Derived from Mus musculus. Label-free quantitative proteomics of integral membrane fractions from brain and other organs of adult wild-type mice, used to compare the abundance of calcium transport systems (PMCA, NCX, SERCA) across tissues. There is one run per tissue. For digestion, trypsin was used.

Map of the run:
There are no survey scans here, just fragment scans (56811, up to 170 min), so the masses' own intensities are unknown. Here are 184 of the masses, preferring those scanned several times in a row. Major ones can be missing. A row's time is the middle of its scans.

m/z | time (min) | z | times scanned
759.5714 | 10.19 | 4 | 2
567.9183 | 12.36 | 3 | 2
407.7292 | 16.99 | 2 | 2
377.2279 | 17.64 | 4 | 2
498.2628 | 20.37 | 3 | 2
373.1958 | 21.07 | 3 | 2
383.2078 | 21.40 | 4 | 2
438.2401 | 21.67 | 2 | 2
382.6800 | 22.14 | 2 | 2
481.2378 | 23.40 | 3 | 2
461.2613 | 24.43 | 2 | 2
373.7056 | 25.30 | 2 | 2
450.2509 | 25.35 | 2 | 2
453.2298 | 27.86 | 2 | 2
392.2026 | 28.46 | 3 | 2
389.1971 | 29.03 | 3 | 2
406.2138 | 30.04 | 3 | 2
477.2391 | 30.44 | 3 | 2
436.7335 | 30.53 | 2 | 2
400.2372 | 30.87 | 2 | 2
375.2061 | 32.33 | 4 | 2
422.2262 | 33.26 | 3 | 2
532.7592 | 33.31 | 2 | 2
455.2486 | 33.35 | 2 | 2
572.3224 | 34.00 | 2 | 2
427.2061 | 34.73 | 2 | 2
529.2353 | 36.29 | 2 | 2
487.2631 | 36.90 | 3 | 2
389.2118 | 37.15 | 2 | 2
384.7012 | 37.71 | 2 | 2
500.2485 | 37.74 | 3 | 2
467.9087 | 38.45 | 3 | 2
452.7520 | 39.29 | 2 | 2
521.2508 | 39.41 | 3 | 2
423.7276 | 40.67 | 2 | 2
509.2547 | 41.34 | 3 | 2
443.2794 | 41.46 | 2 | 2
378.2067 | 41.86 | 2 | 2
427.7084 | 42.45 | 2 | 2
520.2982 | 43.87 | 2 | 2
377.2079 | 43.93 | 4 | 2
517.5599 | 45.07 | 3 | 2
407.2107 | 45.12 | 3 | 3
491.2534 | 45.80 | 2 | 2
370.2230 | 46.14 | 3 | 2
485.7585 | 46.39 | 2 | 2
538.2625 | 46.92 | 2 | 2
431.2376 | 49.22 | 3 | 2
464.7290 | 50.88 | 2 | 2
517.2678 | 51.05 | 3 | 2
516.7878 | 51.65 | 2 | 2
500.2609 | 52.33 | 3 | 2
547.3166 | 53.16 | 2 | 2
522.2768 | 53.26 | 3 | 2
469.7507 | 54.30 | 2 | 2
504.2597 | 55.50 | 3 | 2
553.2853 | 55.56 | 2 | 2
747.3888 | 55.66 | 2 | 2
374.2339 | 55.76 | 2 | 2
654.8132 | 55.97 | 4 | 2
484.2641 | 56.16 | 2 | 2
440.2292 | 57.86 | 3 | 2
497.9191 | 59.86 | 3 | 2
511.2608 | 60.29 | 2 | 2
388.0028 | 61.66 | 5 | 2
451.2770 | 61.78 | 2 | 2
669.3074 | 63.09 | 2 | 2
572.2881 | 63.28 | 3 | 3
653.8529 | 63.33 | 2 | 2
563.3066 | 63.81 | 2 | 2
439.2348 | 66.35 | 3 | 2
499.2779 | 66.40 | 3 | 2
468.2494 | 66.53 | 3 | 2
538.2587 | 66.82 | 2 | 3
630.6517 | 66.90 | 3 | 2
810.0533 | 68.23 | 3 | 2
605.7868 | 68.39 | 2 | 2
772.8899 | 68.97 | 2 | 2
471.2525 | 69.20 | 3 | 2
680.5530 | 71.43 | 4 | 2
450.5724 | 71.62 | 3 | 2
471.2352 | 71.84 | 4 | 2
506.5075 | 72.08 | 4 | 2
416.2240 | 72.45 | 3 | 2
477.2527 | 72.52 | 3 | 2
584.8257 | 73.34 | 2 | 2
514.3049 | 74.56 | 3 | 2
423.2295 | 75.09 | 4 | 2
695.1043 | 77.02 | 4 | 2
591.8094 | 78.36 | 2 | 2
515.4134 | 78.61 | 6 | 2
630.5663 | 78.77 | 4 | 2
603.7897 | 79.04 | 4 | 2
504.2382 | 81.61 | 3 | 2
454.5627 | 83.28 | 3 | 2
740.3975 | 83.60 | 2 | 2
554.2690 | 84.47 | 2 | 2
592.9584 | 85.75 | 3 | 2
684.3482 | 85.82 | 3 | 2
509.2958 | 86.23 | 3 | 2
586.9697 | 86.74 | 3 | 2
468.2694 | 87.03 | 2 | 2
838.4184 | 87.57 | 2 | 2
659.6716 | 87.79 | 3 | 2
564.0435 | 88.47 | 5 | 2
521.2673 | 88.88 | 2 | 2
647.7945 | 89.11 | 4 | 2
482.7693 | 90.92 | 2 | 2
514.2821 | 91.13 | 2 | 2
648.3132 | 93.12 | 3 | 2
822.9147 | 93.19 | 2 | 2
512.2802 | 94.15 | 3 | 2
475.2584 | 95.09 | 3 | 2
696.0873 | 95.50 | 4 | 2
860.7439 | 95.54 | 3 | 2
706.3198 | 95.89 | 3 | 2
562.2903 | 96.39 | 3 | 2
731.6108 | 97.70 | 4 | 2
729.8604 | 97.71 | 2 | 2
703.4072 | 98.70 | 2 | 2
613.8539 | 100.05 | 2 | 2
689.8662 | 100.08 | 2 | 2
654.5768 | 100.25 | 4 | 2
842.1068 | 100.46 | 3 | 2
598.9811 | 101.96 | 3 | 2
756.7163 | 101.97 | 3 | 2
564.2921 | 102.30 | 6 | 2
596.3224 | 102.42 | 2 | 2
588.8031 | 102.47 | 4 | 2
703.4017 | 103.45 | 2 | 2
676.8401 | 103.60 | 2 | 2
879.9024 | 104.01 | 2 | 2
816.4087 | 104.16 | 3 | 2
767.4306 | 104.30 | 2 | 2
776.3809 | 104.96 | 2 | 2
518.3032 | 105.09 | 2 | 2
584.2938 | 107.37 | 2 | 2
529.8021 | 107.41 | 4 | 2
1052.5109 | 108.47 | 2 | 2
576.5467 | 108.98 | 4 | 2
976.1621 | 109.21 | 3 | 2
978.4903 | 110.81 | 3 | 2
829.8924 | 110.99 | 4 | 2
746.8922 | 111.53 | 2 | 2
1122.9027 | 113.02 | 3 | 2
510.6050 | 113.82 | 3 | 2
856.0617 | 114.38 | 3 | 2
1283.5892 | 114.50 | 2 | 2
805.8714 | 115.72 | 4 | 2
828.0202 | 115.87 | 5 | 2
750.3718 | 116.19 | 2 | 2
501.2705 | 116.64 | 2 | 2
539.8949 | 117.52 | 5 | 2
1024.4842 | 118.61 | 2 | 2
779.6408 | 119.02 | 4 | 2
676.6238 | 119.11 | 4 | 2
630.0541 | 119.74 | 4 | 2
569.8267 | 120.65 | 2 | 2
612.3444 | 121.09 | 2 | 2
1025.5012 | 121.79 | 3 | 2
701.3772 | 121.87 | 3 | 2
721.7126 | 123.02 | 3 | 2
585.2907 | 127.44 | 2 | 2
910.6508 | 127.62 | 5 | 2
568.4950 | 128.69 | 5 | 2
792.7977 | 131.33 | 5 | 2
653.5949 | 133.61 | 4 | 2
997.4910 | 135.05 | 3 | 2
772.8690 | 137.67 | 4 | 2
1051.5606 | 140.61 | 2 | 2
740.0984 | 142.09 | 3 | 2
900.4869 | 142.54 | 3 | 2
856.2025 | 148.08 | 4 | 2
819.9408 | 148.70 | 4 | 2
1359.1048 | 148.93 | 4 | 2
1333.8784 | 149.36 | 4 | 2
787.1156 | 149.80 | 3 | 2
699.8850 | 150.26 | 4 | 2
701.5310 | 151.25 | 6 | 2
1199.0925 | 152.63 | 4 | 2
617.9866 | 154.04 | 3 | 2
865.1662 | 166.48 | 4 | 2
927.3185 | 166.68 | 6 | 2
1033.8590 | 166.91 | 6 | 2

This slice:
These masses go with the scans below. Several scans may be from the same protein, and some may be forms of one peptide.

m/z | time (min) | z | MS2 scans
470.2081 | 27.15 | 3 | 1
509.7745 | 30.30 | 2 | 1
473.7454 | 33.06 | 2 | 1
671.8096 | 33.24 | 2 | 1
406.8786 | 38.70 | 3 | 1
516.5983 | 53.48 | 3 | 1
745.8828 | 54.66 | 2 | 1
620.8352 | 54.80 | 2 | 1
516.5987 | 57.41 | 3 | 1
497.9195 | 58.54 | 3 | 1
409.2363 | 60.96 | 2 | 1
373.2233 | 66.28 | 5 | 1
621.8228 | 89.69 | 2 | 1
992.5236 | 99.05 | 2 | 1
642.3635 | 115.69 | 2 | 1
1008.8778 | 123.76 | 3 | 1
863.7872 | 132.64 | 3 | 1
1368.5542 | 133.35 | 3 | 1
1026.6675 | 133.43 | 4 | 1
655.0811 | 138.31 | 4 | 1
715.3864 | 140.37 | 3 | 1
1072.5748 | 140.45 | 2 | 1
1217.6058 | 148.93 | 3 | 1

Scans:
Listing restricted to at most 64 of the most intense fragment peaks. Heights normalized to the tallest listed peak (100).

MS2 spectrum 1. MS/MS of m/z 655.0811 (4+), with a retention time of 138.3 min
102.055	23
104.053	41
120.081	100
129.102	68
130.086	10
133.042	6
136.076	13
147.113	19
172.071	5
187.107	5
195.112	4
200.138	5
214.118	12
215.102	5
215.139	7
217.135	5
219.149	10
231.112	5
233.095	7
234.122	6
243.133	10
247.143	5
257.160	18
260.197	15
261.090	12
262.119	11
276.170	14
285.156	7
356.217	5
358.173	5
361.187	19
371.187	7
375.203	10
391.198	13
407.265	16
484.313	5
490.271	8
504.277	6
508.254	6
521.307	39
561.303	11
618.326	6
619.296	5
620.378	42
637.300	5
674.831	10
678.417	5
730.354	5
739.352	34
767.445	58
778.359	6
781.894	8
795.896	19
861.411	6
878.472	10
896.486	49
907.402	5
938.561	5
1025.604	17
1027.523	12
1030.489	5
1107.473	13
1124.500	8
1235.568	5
Peptide matches:
#1 FKDVAGC[+57.0215]EEAKLEIMEFVNFLK 0.99
Peaks accounted for:
y1 +K: 147.11
y2 +L: 260.20
y3 +F: 407.27
y4 +N: 521.31
y5 +V: 620.38
y6 +F: 767.45
y7 +E: 896.49
y8 +M: 1027.52
y12+++: 504.28
b2 +FK: 276.17
b3 +D: 391.20
b4 +V: 490.27
b5 +A: 561.30
b6 +G: 618.33
b7 +C[+57.0215]: 778.36
b8 +E: 907.40
b10 +EA: 1107.47
b11 +K: 1235.57
b12++ +L: 674.83
b13++ +E: 739.35
b14++ +I: 795.90
b15++ +M: 861.41
y1-H2O: 129.10
y1-NH3: 130.09
y7-H2O: 878.47
b13-H2O++: 730.35
internal DV-CO: 187.11
internal AK: 200.14
internal VN: 214.12
internal DV: 215.10
internal LE-CO: 215.14
internal FV-CO: 219.15
internal ME-CO: 233.10
internal NF-CO: 234.12
internal LE: 243.13
internal FV: 247.14
internal ME: 261.09
internal NF: 262.12
internal LEI: 356.22
internal FVN: 361.19
internal NFL: 375.20
internal KLEI: 484.31
internal FVNF: 508.25
immonium E: 102.06
immonium M: 104.05
immonium F: 120.08
immonium C(cam): 133.04

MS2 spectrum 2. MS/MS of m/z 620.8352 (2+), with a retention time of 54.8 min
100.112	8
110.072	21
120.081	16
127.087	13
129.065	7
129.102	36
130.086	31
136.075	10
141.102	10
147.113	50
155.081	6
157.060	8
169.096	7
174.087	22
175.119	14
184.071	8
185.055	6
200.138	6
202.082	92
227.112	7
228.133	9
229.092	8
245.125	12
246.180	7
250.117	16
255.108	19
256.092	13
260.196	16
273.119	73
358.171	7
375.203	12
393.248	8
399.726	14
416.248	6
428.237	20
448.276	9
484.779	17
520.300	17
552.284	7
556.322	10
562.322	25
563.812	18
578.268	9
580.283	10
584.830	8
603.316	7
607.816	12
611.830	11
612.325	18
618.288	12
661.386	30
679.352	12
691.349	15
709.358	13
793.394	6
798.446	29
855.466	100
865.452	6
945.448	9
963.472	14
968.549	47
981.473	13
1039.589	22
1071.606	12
Peptide matches:
#1 NSALGHVNSTIK 0.99
Peaks accounted for:
y1 +K: 147.11
y2 +I: 260.20
y4 +ST: 448.28
y5 +N: 562.32
y6 +V: 661.39
y7 +H: 798.45
y7++: 399.73
y8 +G: 855.47
y8++: 428.24
y9 +L: 968.55
y9++: 484.78
y10 +A: 1039.59
y10++: 520.30
y11++ +S: 563.81
b2 +NS: 202.08
b3 +A: 273.12
b6 +LGH: 580.28
b7 +V: 679.35
b8 +N: 793.39
b10 +ST: 981.47
y1-H2O: 129.10
y1-NH3: 130.09
b2-H2O: 184.07
b2-NH3: 185.06
b3-H2O: 255.11
b3-NH3: 256.09
a2: 174.09
a3: 245.13
a6: 552.28
precursor-H2O++: 611.83
precursor-NH3++: 612.33
immonium H: 110.07

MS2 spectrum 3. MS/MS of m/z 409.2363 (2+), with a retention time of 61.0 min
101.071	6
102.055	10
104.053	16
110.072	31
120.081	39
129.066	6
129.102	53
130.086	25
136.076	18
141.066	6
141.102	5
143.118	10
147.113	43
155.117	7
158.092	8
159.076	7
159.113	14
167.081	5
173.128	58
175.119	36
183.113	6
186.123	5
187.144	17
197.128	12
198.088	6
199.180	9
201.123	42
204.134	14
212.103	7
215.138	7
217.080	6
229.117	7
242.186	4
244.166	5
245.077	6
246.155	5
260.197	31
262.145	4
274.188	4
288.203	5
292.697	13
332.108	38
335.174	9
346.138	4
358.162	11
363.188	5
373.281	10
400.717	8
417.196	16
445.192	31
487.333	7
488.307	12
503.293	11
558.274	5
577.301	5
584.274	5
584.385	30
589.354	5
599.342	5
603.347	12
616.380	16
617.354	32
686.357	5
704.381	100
Peptide matches:
#1 LSEDIIK 0.95
Peaks accounted for:
y1 +K: 147.11
y2 +I: 260.20
y3 +I: 373.28
y4 +D: 488.31
y5 +E: 617.35
y6 +S: 704.38
b2 +LS: 201.12
b4 +ED: 445.19
b5 +I: 558.27
y1-H2O: 129.10
y1-NH3: 130.09
y2-H2O: 242.19
y5-H2O: 599.34
b2-H2O: 183.11
a2: 173.13
a4: 417.20
internal SE: 217.08
internal DI: 229.12
internal ED: 245.08
internal SED: 332.11
internal EDI: 358.16
immonium E: 102.06

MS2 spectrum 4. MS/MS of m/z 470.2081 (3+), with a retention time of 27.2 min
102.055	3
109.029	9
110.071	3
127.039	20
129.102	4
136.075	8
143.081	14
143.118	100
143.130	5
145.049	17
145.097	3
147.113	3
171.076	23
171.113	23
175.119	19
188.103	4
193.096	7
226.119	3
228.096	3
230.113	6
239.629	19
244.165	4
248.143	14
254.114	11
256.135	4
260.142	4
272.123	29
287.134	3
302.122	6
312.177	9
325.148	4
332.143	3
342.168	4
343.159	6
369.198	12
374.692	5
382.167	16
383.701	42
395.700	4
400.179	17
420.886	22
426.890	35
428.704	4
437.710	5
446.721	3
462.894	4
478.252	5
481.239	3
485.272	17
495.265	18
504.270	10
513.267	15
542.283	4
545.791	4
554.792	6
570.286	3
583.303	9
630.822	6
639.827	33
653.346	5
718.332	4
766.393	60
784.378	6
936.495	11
Peptide matches: no reliable match

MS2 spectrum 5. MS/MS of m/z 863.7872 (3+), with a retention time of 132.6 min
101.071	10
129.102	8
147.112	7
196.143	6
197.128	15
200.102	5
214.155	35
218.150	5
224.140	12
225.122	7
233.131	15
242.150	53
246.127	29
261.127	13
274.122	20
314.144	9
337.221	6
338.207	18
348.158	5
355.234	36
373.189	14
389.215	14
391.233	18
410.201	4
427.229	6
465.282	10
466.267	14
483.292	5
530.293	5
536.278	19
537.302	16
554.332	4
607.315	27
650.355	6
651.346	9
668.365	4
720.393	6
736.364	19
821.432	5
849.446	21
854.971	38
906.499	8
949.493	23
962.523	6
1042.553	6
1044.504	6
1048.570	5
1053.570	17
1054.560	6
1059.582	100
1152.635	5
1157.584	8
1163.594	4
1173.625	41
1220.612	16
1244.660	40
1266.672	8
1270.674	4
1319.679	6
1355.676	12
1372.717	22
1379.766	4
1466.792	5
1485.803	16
Peptide matches:
#1 C[+57.0215]IVVEEGKEILVGDVGATITDPFK 0.99
Peaks accounted for:
y1 +K: 147.11
y3 +PF: 391.23
y5 +TD: 607.32
y6 +I: 720.39
y7 +T: 821.43
y9 +GA: 949.49
y10 +V: 1048.57
y11 +D: 1163.59
y12 +G: 1220.61
y13 +V: 1319.68
b2 +C[+57.0215]I: 274.12
b3 +V: 373.19
b9: 1044.50
b10 +I: 1157.58
b11 +L: 1270.67
b16++: 849.45
b20++: 1042.55
y1-H2O: 129.10
y13-H2O++: 651.35
a2: 246.13

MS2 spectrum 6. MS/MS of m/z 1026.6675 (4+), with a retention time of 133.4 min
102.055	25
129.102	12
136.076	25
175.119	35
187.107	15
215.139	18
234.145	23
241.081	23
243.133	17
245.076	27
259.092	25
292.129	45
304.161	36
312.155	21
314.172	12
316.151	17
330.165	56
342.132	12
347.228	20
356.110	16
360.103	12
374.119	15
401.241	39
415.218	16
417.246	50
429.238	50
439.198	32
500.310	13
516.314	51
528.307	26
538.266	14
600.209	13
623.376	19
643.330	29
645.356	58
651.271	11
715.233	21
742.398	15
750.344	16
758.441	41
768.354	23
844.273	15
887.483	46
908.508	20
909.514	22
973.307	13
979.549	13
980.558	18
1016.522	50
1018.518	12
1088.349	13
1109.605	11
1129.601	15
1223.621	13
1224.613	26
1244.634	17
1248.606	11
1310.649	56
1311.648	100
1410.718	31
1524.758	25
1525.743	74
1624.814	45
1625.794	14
Peptide matches:
#1 YQFVTEPEDEEDEEDEEEEEDDEDLEELEVLER 0.90
Peaks accounted for:
y1 +R: 175.12
y2 +E: 304.16
y3 +L: 417.25
y4 +V: 516.31
y5 +E: 645.36
y6 +L: 758.44
y7 +E: 887.48
y8 +E: 1016.52
y9 +L: 1129.60
y10 +D: 1244.63
b2 +YQ: 292.13
b3 +F: 439.20
b4 +V: 538.27
b6 +TE: 768.35
b6-H2O: 750.34
internal PED: 342.13
internal EDE-H2O: 356.11
internal EDD: 360.10
internal EDE: 374.12
immonium E: 102.06
immonium Y: 136.08
Another precursor seems to contribute: LTDVVDVSDEAGLDYLLSK (2+), giving b2 215.14, y2 234.15, b3 330.17, y3 347.23, b4 429.24, b5 528.31, y5 623.38, b6 643.33, b7 742.40, y8 908.51, y9 979.55, y11 1223.62, y12 1310.65

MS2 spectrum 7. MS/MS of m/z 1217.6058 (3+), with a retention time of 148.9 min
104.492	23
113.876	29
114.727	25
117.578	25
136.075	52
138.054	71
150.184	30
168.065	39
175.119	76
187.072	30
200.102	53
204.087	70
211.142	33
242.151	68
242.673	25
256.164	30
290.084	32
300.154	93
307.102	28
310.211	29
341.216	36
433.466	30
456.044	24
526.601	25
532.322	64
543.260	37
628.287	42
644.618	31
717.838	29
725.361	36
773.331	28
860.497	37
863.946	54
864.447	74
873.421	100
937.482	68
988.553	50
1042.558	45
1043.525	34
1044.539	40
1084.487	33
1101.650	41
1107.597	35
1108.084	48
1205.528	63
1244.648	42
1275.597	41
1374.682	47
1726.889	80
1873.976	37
Peptide matches:
#1 DALAQEYLMEC[+57.0215]IIQVFPDEFHLQTLNPFLR 0.90
Peaks accounted for:
y1 +R: 175.12
y4 +PFL: 532.32
y7 +TLN: 860.50
y8 +Q: 988.55
y9 +L: 1101.65
y14: 1726.89
y14++: 863.95
y15 +F: 1873.98
y15++: 937.48
y18++ +IQV: 1107.60
b2 +DA: 187.07
b3 +L: 300.15
b6 +AQE: 628.29
b21++: 1275.60
b7-H2O: 773.33
internal ALA: 256.16
internal IQV: 341.22
immonium Y: 136.08
y14++ iso1: 864.45

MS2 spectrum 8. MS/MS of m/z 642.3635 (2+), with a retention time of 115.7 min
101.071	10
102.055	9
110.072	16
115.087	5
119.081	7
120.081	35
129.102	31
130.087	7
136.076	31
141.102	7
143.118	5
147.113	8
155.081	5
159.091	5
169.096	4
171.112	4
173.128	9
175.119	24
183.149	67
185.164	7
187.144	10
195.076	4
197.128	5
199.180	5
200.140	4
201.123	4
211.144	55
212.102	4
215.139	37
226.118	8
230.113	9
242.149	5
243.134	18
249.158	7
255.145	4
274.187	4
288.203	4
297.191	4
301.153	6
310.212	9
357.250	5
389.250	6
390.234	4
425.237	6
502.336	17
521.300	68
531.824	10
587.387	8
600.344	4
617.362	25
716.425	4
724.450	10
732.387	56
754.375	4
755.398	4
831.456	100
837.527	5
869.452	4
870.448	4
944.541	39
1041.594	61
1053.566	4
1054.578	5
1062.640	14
Peptide matches:
#1 LEPLVDDLTLR 0.99
Peaks accounted for:
y1 +R: 175.12
y2 +L: 288.20
y3 +T: 389.25
y4 +L: 502.34
y5 +D: 617.36
y6 +D: 732.39
y7 +V: 831.46
y8 +L: 944.54
y9 +P: 1041.59
y9++: 521.30
b2 +LE: 243.13
a2: 215.14
internal PL-CO: 183.15
internal PL: 211.14
internal PLV: 310.21
internal PLVD: 425.24
immonium E: 102.06

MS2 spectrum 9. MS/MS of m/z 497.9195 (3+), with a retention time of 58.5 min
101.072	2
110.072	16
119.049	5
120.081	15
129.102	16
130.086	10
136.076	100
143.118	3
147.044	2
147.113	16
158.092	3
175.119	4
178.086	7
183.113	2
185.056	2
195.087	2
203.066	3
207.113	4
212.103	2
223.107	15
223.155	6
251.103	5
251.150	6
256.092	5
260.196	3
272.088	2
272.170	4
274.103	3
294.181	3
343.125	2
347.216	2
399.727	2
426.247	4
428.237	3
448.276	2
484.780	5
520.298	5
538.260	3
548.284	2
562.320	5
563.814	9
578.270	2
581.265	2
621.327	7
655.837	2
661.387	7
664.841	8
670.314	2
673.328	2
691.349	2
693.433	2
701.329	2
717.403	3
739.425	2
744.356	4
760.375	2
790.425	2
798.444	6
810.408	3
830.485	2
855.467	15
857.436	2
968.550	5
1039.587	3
Relative to scan 2, the neutral mass is about 251.08 Da heavier. The peaks in common include scan 2's y7++, y8, y8++, y9, y9++, y10, y10++ and y11++.
Peptide matches:
#1 YSN[+0.9840]SALGHVNSTIK 0.99
Peaks accounted for:
y1 +K: 147.11
y2 +I: 260.20
y4 +ST: 448.28
y5 +N: 562.32
y6 +V: 661.39
y7 +H: 798.44
y7++: 399.73
y8 +G: 855.47
y8++: 428.24
y9 +L: 968.55
y9++: 484.78
y10 +A: 1039.59
y10++: 520.30
y11++ +S: 563.81
y12++ +N[+0.9840]: 621.33
y13++ +S: 664.84
b2 +YS: 251.10
b13++: 673.33
y1-H2O: 129.10
y1-NH3: 130.09
y13-H2O++: 655.84
a2: 223.11
internal SN[+0.9840]-H2O: 185.06
internal GH: 195.09
internal SN[+0.9840]: 203.07
internal N[+0.9840]SA-H2O: 256.09
internal N[+0.9840]SA: 274.10
immonium H: 110.07
immonium Y: 136.08

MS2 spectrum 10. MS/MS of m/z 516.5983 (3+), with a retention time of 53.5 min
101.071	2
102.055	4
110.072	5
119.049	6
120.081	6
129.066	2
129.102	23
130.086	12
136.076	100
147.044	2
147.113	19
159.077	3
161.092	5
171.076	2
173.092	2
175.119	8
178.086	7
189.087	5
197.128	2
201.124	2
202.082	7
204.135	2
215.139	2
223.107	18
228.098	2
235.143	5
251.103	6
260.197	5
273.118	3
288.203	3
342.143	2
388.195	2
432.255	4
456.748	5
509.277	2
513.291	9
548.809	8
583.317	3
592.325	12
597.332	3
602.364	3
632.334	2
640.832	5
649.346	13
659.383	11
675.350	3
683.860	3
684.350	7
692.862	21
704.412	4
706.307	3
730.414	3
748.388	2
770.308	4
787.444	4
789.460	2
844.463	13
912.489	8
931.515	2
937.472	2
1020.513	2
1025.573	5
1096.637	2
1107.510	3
Against scan 9, the neutral mass is about 56.04 Da heavier. Recurring here: scan 9's b2, y1 and y2. Moved by the same mass, divided by the ion's charge: scan 9's y12++ to 649.35, y13++ to 692.86.
Peptide matches:
#1 YSNSALGH[+57.0215]VNSTIK 0.70
Peaks accounted for:
y1 +K: 147.11
y2 +I: 260.20
y8: 912.49
y8++: 456.75
y9 +L: 1025.57
y9++: 513.29
y10++ +A: 548.81
y11++ +S: 592.33
y12++ +N: 649.35
y13++ +S: 692.86
b2 +YS: 251.10
y1-H2O: 129.10
y1-NH3: 130.09
y11-H2O++: 583.32
y12-NH3++: 640.83
y13-H2O++: 683.86
y13-NH3++: 684.35
a2: 223.11
internal SA: 159.08
internal ST-CO: 161.09
internal ST-H2O: 171.08
internal ST: 189.09
internal TI-H2O: 197.13
internal SN: 202.08
internal TI: 215.14
internal NSA: 273.12
immonium H: 110.07
immonium Y: 136.08

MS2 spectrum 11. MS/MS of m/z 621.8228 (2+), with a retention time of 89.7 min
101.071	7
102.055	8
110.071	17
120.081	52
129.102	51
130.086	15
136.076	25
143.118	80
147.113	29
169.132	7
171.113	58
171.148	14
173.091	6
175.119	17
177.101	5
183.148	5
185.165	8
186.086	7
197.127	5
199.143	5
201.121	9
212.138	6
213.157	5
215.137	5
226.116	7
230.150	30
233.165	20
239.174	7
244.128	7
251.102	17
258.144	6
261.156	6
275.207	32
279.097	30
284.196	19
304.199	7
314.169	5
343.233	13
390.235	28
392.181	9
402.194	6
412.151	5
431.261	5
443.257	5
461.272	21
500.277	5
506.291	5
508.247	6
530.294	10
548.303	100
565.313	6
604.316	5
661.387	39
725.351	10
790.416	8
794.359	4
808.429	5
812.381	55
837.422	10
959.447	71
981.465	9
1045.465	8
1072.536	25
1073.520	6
Peptide matches:
#1 AVIFC[+47.9847]LSADKK 0.90
Peaks accounted for:
y1 +K: 147.11
y2 +K: 275.21
y3 +D: 390.24
y4 +A: 461.27
y5 +S: 548.30
y6 +L: 661.39
y7 +C[+47.9847]: 812.38
y8 +F: 959.45
y9 +I: 1072.54
b2 +AV: 171.11
b3 +I: 284.20
b4 +F: 431.26
y1-H2O: 129.10
y1-NH3: 130.09
y4-H2O: 443.26
y5-H2O: 530.29
a2: 143.12
internal VI-CO: 185.17
internal LS: 201.12
internal VI: 213.16
internal DK: 244.13
internal IFC[+47.9847]: 412.15
immonium F: 120.08

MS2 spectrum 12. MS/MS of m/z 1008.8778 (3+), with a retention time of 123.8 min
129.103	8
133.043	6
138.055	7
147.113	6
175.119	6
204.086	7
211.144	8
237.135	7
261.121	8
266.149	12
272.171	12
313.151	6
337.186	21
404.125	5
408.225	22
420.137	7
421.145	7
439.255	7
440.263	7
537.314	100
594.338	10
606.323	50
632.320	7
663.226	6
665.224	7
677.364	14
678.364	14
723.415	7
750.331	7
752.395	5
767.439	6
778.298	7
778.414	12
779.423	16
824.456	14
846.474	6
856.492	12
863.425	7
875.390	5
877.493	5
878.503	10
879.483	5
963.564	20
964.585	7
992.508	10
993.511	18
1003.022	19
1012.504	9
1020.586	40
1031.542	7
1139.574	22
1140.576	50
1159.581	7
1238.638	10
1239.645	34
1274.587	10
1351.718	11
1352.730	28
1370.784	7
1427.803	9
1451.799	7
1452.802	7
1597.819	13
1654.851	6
Peptide matches:
#1 [+57.0215]-KPAAGLSAAPVPPAAAPLLDFSSDSVPPAPR 0.15
#2 K[+57.0215]PAAGLSAAPVPPAAAPLLDFSSDSVPPAPR 0.10
Same sequence; the site is what is uncertain.
Peaks accounted for, taking the likeliest candidate:
y1 +R: 175.12
y2 +P: 272.17
y4 +PA: 440.26
y5 +P: 537.31
y7 +SV: 723.42
y10 +SSD: 1012.50
y11 +F: 1159.58
y15: 1597.82
y20++: 1003.02
b9: 824.46
b11 +PV: 1020.59
b16: 1427.80
b2-NH3: 266.15
b3-NH3: 337.19
b4-NH3: 408.23
internal PLLD: 439.26

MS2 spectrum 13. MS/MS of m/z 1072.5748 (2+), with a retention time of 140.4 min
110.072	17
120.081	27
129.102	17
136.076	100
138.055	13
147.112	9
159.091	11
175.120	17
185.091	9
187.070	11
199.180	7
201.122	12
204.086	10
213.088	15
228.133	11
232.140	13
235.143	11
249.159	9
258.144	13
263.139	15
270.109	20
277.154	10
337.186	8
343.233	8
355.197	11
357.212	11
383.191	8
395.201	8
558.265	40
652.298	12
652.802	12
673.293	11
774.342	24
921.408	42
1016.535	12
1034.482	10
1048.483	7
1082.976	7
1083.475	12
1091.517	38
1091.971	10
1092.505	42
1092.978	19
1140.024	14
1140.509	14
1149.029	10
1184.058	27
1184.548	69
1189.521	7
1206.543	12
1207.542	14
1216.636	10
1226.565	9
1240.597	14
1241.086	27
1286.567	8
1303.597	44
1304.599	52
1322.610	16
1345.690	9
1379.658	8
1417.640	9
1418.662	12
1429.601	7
Peptide matches:
#1 ISGLVTEVESLTDAVQALGNK 0.90
Peaks accounted for:
y1 +K: 147.11
y10: 1016.54
y12 +SL: 1216.64
y13 +E: 1345.69
b2 +IS: 201.12
b3 +G: 258.14
y1-H2O: 129.10

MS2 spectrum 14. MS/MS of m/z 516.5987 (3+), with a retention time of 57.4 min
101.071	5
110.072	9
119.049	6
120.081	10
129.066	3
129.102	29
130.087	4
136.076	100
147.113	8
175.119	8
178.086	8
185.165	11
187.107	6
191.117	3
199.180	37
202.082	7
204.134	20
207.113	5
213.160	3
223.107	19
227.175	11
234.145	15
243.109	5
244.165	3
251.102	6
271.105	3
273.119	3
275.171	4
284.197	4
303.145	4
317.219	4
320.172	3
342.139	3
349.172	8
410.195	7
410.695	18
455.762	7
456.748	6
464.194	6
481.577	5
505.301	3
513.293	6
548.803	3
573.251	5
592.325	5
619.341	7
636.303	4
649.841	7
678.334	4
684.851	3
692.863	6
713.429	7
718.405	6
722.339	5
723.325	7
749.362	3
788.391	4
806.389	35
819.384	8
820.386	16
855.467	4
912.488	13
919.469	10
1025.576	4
Peptide matches: no reliable match

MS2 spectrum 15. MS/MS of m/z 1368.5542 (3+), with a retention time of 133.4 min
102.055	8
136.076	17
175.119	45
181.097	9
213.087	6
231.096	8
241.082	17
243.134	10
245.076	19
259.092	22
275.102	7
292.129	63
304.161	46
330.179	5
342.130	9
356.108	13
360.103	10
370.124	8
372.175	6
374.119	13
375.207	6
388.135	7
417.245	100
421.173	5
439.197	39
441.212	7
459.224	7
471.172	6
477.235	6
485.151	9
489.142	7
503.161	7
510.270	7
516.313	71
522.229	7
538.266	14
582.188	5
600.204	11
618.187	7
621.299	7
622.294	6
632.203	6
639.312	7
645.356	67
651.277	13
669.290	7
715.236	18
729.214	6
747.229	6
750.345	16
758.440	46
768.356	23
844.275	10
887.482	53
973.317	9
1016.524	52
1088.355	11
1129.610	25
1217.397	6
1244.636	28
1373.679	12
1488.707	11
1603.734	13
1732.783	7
The same neutral mass as scan 6, at another charge and at about the same time. Recurring here: that scan's y3, y4, y5, y6, y7, y8, y9 and y10.
Peptide matches:
#1 YQFVTEPEDEEDEEDEEEEEDDEDLEELEVLER 0.99
Peaks accounted for:
y1 +R: 175.12
y2 +E: 304.16
y3 +L: 417.25
y4 +V: 516.31
y5 +E: 645.36
y6 +L: 758.44
y7 +E: 887.48
y8 +E: 1016.52
y9 +L: 1129.61
y10 +D: 1244.64
y11 +E: 1373.68
y12 +D: 1488.71
y13 +D: 1603.73
y14 +E: 1732.78
b2 +YQ: 292.13
b3 +F: 439.20
b4 +V: 538.27
b5 +T: 639.31
b6 +E: 768.36
b2-NH3: 275.10
b5-H2O: 621.30
b6-H2O: 750.35
a4: 510.27
internal TE-H2O: 213.09
internal TE: 231.10
internal EE-H2O: 241.08
internal LE: 243.13
internal ED: 245.08
internal EE: 259.09
internal PED: 342.13
internal EDE-H2O: 356.11
internal EDD: 360.10
internal EEE-H2O: 370.12
internal LEE: 372.18
internal EDE: 374.12
internal EEE: 388.14
internal EPED: 471.17
internal FVTE: 477.24
internal DEED: 489.14
internal EDEE: 503.16
internal PEDEED: 715.24
immonium E: 102.06
immonium Y: 136.08

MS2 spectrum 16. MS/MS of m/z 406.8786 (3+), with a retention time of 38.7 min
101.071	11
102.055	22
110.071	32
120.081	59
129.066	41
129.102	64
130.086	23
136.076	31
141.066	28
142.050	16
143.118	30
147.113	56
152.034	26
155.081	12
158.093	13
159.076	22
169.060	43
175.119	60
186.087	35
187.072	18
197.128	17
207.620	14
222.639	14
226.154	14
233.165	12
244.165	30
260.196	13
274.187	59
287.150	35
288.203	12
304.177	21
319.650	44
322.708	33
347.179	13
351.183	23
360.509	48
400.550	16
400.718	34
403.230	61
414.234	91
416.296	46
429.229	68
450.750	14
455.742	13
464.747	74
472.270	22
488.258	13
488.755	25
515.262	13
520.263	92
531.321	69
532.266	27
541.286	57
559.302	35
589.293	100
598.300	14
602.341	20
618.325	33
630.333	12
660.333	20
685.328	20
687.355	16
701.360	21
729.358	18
Peptide matches:
#1 FRPASAGEEVR 0.99
Peaks accounted for:
y1 +R: 175.12
y2 +V: 274.19
y3 +E: 403.23
y4 +E: 532.27
y5 +G: 589.29
y6 +A: 660.33
b2 +FR: 304.18
b4 +PA: 472.27
b5 +S: 559.30
b6 +A: 630.33
b7 +G: 687.36
y1-NH3: 158.09
y7-H2O: 729.36
b2-NH3: 287.15
b5-H2O: 541.29
a6: 602.34
immonium E: 102.06
immonium F: 120.08

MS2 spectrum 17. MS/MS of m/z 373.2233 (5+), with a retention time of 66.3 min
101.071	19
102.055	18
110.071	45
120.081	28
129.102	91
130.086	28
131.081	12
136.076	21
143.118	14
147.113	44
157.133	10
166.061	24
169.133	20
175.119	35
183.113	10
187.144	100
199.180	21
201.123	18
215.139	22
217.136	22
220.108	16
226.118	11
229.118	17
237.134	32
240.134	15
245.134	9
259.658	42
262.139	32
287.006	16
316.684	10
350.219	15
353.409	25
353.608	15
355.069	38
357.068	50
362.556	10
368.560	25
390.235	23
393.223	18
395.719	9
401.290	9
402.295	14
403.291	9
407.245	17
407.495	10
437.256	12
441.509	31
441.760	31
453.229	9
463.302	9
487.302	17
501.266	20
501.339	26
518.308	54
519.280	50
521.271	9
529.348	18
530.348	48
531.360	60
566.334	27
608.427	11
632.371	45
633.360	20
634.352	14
Peptide matches:
#1 VHLRPLKLDSALEKDK 0.99
Peaks accounted for:
y1 +K: 147.11
y2 +D: 262.14
y3 +K: 390.24
y4 +E: 519.28
y5++ +L: 316.68
y7++ +SA: 395.72
y8++ +D: 453.23
y15^5: 353.41
b2 +VH: 237.13
b3 +L: 350.22
y1-H2O: 129.10
y1-NH3: 130.09
y4-H2O: 501.27
immonium E: 102.06
immonium H: 110.07
y15^5 iso1: 353.61

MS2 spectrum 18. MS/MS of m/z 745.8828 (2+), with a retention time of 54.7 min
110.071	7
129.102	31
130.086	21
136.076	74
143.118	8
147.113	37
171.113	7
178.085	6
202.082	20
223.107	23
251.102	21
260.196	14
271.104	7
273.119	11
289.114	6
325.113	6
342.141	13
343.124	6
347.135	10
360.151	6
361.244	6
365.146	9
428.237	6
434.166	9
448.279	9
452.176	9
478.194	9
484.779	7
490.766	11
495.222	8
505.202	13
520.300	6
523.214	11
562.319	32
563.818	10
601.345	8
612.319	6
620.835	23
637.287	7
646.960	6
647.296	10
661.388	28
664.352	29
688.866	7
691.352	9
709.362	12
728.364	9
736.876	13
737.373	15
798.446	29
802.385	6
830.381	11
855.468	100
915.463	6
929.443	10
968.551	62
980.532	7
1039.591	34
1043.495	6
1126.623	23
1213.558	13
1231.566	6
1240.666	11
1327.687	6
Compared with scan 9, the neutral mass is about 0.99 Da lighter. The peaks in common include scan 9's y7, y8, y8++, y9, y9++, y10, y10++ and y11++. Shifted by that mass, divided by the ion's charge: scan 9's y12++ to 620.84, y13++ to 664.35.
Peptide matches:
#1 YSNSALGHVNSTIK 0.99
Peaks accounted for:
y1 +K: 147.11
y2 +I: 260.20
y3 +T: 361.24
y4 +S: 448.28
y5 +N: 562.32
y6 +V: 661.39
y7 +H: 798.45
y8 +G: 855.47
y8++: 428.24
y9 +L: 968.55
y9++: 484.78
y10 +A: 1039.59
y10++: 520.30
y11 +S: 1126.62
y11++: 563.82
y12 +N: 1240.67
y12++: 620.84
y13 +S: 1327.69
y13++: 664.35
b2 +YS: 251.10
b3 +N: 365.15
b4 +S: 452.18
b5 +A: 523.21
b8 +LGH: 830.38
b9 +V: 929.44
b10 +N: 1043.50
b12 +ST: 1231.57
y1-H2O: 129.10
y1-NH3: 130.09
y12-NH3++: 612.32
b3-H2O: 347.14
b4-H2O: 434.17
b5-H2O: 505.20
b12-H2O: 1213.56
a2: 223.11
a5: 495.22
a8: 802.39
precursor-H2O++: 736.88
precursor-NH3++: 737.37
internal LG-CO: 143.12
internal LG: 171.11
internal SN: 202.08
internal SNS-H2O: 271.10
internal NSA: 273.12
internal SNS: 289.11
internal SNSA: 360.15
immonium H: 110.07
immonium Y: 136.08

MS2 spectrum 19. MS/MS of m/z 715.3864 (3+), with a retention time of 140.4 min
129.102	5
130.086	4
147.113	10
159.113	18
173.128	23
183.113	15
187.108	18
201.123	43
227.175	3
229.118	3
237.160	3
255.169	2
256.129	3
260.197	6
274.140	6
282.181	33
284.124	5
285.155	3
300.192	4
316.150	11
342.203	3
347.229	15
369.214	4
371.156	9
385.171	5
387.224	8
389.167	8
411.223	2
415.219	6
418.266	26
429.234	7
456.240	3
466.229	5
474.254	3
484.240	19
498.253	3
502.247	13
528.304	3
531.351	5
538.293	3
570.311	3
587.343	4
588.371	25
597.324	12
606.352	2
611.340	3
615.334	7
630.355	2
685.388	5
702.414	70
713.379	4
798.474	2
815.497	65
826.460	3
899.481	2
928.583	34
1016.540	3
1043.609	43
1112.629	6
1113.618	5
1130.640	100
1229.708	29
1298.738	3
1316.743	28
Same neutral mass as scan 13, at another charge and at about the same time. The peaks in common include scan 13's b2, y1 and y10.
Peptide matches:
#1 ISGLVTEVESLTDAVQALGNK 0.60
Peaks accounted for:
y1 +K: 147.11
y6: 630.36
y10: 1016.54
b2 +IS: 201.12
y1-H2O: 129.10
y1-NH3: 130.09
b2-H2O: 183.11
a2: 173.13
Another precursor seems to contribute: ISVSDLINGIASLK (2+), giving y2 260.20, b3 300.19, y3 347.23, b4 387.22, y4 418.27, y5 531.35, y6 588.37, b6 615.33, y7 702.41, y8 815.50, b9 899.48, y9 928.58, y10 1043.61, y11 1130.64, y12 1229.71, y13 1316.74

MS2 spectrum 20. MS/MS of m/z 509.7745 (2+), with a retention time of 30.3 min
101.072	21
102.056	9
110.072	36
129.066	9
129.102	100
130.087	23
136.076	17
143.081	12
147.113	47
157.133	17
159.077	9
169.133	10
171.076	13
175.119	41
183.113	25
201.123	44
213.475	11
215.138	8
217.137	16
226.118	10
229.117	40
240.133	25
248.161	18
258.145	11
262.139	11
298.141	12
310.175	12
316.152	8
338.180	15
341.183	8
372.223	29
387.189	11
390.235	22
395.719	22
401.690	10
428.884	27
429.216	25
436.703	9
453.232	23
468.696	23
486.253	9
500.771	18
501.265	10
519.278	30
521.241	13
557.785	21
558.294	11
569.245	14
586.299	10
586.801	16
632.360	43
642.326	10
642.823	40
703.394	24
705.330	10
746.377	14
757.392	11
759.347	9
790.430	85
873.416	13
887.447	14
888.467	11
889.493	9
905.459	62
Relative to scan 17, this peptide measures about 843.55 Da lighter. Recurring here: that scan's y1, y2, y3, y4, y7++ and y8++.
Peptide matches:
#1 LDSALEKDK 0.99
Peaks accounted for:
y1 +K: 147.11
y2 +D: 262.14
y3 +K: 390.24
y4 +E: 519.28
y5 +L: 632.36
y6 +A: 703.39
y7 +S: 790.43
y7++: 395.72
y8 +D: 905.46
y8++: 453.23
b2 +LD: 229.12
b3 +S: 316.15
b4 +A: 387.19
y1-H2O: 129.10
y1-NH3: 130.09
y3-H2O: 372.22
y8-H2O: 887.45
b3-H2O: 298.14
a2: 201.12
precursor-H2O++: 500.77
precursor-NH3++: 501.27
internal SA: 159.08
internal EK-H2O: 240.13
internal EK: 258.15
internal LEKD: 486.25
immonium E: 102.06

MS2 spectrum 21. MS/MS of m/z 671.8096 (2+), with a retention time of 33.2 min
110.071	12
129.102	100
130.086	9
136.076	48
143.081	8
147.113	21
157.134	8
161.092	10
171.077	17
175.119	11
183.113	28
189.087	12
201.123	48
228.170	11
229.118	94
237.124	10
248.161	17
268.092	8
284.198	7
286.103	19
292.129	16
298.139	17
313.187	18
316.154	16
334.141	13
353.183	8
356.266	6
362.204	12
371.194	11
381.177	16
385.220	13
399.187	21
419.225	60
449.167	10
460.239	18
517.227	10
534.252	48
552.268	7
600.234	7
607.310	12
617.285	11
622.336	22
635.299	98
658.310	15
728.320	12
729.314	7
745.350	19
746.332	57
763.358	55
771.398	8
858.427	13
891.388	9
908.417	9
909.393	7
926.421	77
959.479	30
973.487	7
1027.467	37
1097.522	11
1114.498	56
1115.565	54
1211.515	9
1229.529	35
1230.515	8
Peptide matches:
#1 LDSTYQTN[+0.9840]GNTK 0.99
Peaks accounted for:
y1 +K: 147.11
y2 +T: 248.16
y3 +N: 362.20
y4 +G: 419.23
y5 +N[+0.9840]: 534.25
y6 +T: 635.30
y7 +Q: 763.36
y8 +Y: 926.42
y9 +T: 1027.47
y10 +S: 1114.50
y11 +D: 1229.53
b2 +LD: 229.12
b3 +S: 316.15
y1-H2O: 129.10
y1-NH3: 130.09
y5-NH3: 517.23
y6-H2O: 617.29
y7-H2O: 745.35
y7-NH3: 746.33
y8-H2O: 908.42
y8-NH3: 909.39
y11-H2O: 1211.52
b3-H2O: 298.14
b4-H2O: 399.19
a2: 201.12
internal ST-CO: 161.09
internal ST-H2O: 171.08
internal ST: 189.09
internal YQ: 292.13
immonium Y: 136.08

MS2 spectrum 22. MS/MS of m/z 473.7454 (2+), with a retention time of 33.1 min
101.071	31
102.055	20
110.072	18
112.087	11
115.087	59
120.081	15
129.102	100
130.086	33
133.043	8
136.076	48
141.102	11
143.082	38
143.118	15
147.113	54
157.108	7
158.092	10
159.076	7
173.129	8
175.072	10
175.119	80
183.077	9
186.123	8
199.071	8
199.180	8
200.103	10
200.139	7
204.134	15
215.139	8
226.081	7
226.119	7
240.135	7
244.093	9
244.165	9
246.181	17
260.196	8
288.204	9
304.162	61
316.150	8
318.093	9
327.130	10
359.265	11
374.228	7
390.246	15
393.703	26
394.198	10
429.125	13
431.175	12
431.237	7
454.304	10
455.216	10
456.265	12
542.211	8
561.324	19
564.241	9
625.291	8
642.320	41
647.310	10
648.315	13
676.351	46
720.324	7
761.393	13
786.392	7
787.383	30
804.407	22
Peptide matches:
#1 AAQDSDLVK 0.99
Peaks accounted for:
y1 +K: 147.11
y2 +V: 246.18
y3 +L: 359.27
y5 +SD: 561.32
y6 +D: 676.35
y7 +Q: 804.41
b2 +AA: 143.08
y1-H2O: 129.10
y1-NH3: 130.09
y7-H2O: 786.39
y7-NH3: 787.38
y7-H2O++: 393.70
y7-NH3++: 394.20
a2: 115.09
internal SDL: 316.15
internal DSD: 318.09
internal DSDL: 431.18
immonium Q: 101.07

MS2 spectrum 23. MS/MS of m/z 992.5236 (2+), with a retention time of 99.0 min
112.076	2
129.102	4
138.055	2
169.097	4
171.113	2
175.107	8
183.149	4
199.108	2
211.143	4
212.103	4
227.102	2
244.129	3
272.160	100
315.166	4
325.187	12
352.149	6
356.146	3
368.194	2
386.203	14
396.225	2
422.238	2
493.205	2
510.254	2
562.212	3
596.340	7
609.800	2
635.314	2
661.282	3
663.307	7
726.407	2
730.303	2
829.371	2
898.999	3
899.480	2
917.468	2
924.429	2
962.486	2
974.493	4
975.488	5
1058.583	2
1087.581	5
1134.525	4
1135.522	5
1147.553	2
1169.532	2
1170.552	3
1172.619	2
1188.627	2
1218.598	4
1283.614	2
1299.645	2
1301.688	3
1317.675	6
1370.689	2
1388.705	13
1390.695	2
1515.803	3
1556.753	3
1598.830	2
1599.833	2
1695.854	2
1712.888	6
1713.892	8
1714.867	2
Peptide matches: unassigned

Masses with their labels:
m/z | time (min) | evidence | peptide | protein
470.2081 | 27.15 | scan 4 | not assigned | -
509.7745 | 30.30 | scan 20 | LDSALEKDK | Afg3l2
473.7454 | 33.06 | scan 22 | AAQDSDLVK | Tor1aip1
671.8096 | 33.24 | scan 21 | LDSTYQTN[+0.9840]GNTK | Tor1aip1
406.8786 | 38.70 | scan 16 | FRPASAGEEVR | Tor1aip1
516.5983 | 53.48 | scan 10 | YSNSALGH[+57.0215]VNSTIK (uncertain) | Rtn4, if the peptide is right
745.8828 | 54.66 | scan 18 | YSNSALGHVNSTIK | Rtn4
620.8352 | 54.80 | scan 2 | NSALGHVNSTIK | Rtn4
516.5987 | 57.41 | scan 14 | not assigned | -
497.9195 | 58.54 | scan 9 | YSN[+0.9840]SALGHVNSTIK | Rtn4
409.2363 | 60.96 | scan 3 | LSEDIIK | Ikbip (or a close relative)
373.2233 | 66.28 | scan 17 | VHLRPLKLDSALEKDK | Afg3l2
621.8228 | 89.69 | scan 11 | AVIFC[+47.9847]LSADKK | Dstn
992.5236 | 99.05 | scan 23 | not assigned | -
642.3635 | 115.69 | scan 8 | LEPLVDDLTLR | Ikbip
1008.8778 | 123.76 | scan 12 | [+57.0215]-KPAAGLSAAPVPPAAAPLLDFSSDSVPPAPR (only a guess) | Rtn4, if the peptide is right
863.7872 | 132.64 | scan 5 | C[+57.0215]IVVEEGKEILVGDVGATITDPFK | Dstn
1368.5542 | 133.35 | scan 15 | YQFVTEPEDEEDEEDEEEEEDDEDLEELEVLER | Rtn4
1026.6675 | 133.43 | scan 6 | YQFVTEPEDEEDEEDEEEEEDDEDLEELEVLER | Rtn4
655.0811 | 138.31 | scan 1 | FKDVAGC[+57.0215]EEAKLEIMEFVNFLK | Afg3l2
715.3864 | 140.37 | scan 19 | ISGLVTEVESLTDAVQALGNK (uncertain) | Ikbip, if the peptide is right
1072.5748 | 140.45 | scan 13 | ISGLVTEVESLTDAVQALGNK | Ikbip
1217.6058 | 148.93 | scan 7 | DALAQEYLMEC[+57.0215]IIQVFPDEFHLQTLNPFLR | Vps35

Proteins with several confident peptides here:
- Scans 1, 17 and 20: 3 peptides of Mitochondrial inner membrane m-AAA protease component AFG3L2 (Afg3l2, Q8JZQ2). These scans cover residues 306-327 and 488-503 of its 802 residues.
- Scans 2, 6, 9, 15 and 18: 3 peptides of Reticulon-4 (Rtn4, Q99P72). These scans cover residues 26-58 and 1061-1074 of its 1162 residues. Scans 10 and 12 may belong here too.
- Scans 3, 8 and 13: 3 peptides of Isoform 2 of Inhibitor of nuclear factor kappa-B kinase-interacting protein (Ikbip, Q9DBZ1-2). These scans cover residues 147-153, 179-199 and 291-301 of its 345 residues. 1 of the peptides could also come from a close relative. Scan 19 may belong here too.
- Scans 5 and 11: 2 peptides of Destrin (Dstn, Q9R0P5). These scans cover residues 35-69 of its 165 residues.
- Scans 16, 21 and 22: 3 peptides of Torsin-1A-interacting protein 1 (Tor1aip1, Q921T2). These scans cover residues 90-100, 204-215 and 462-470 of its 595 residues.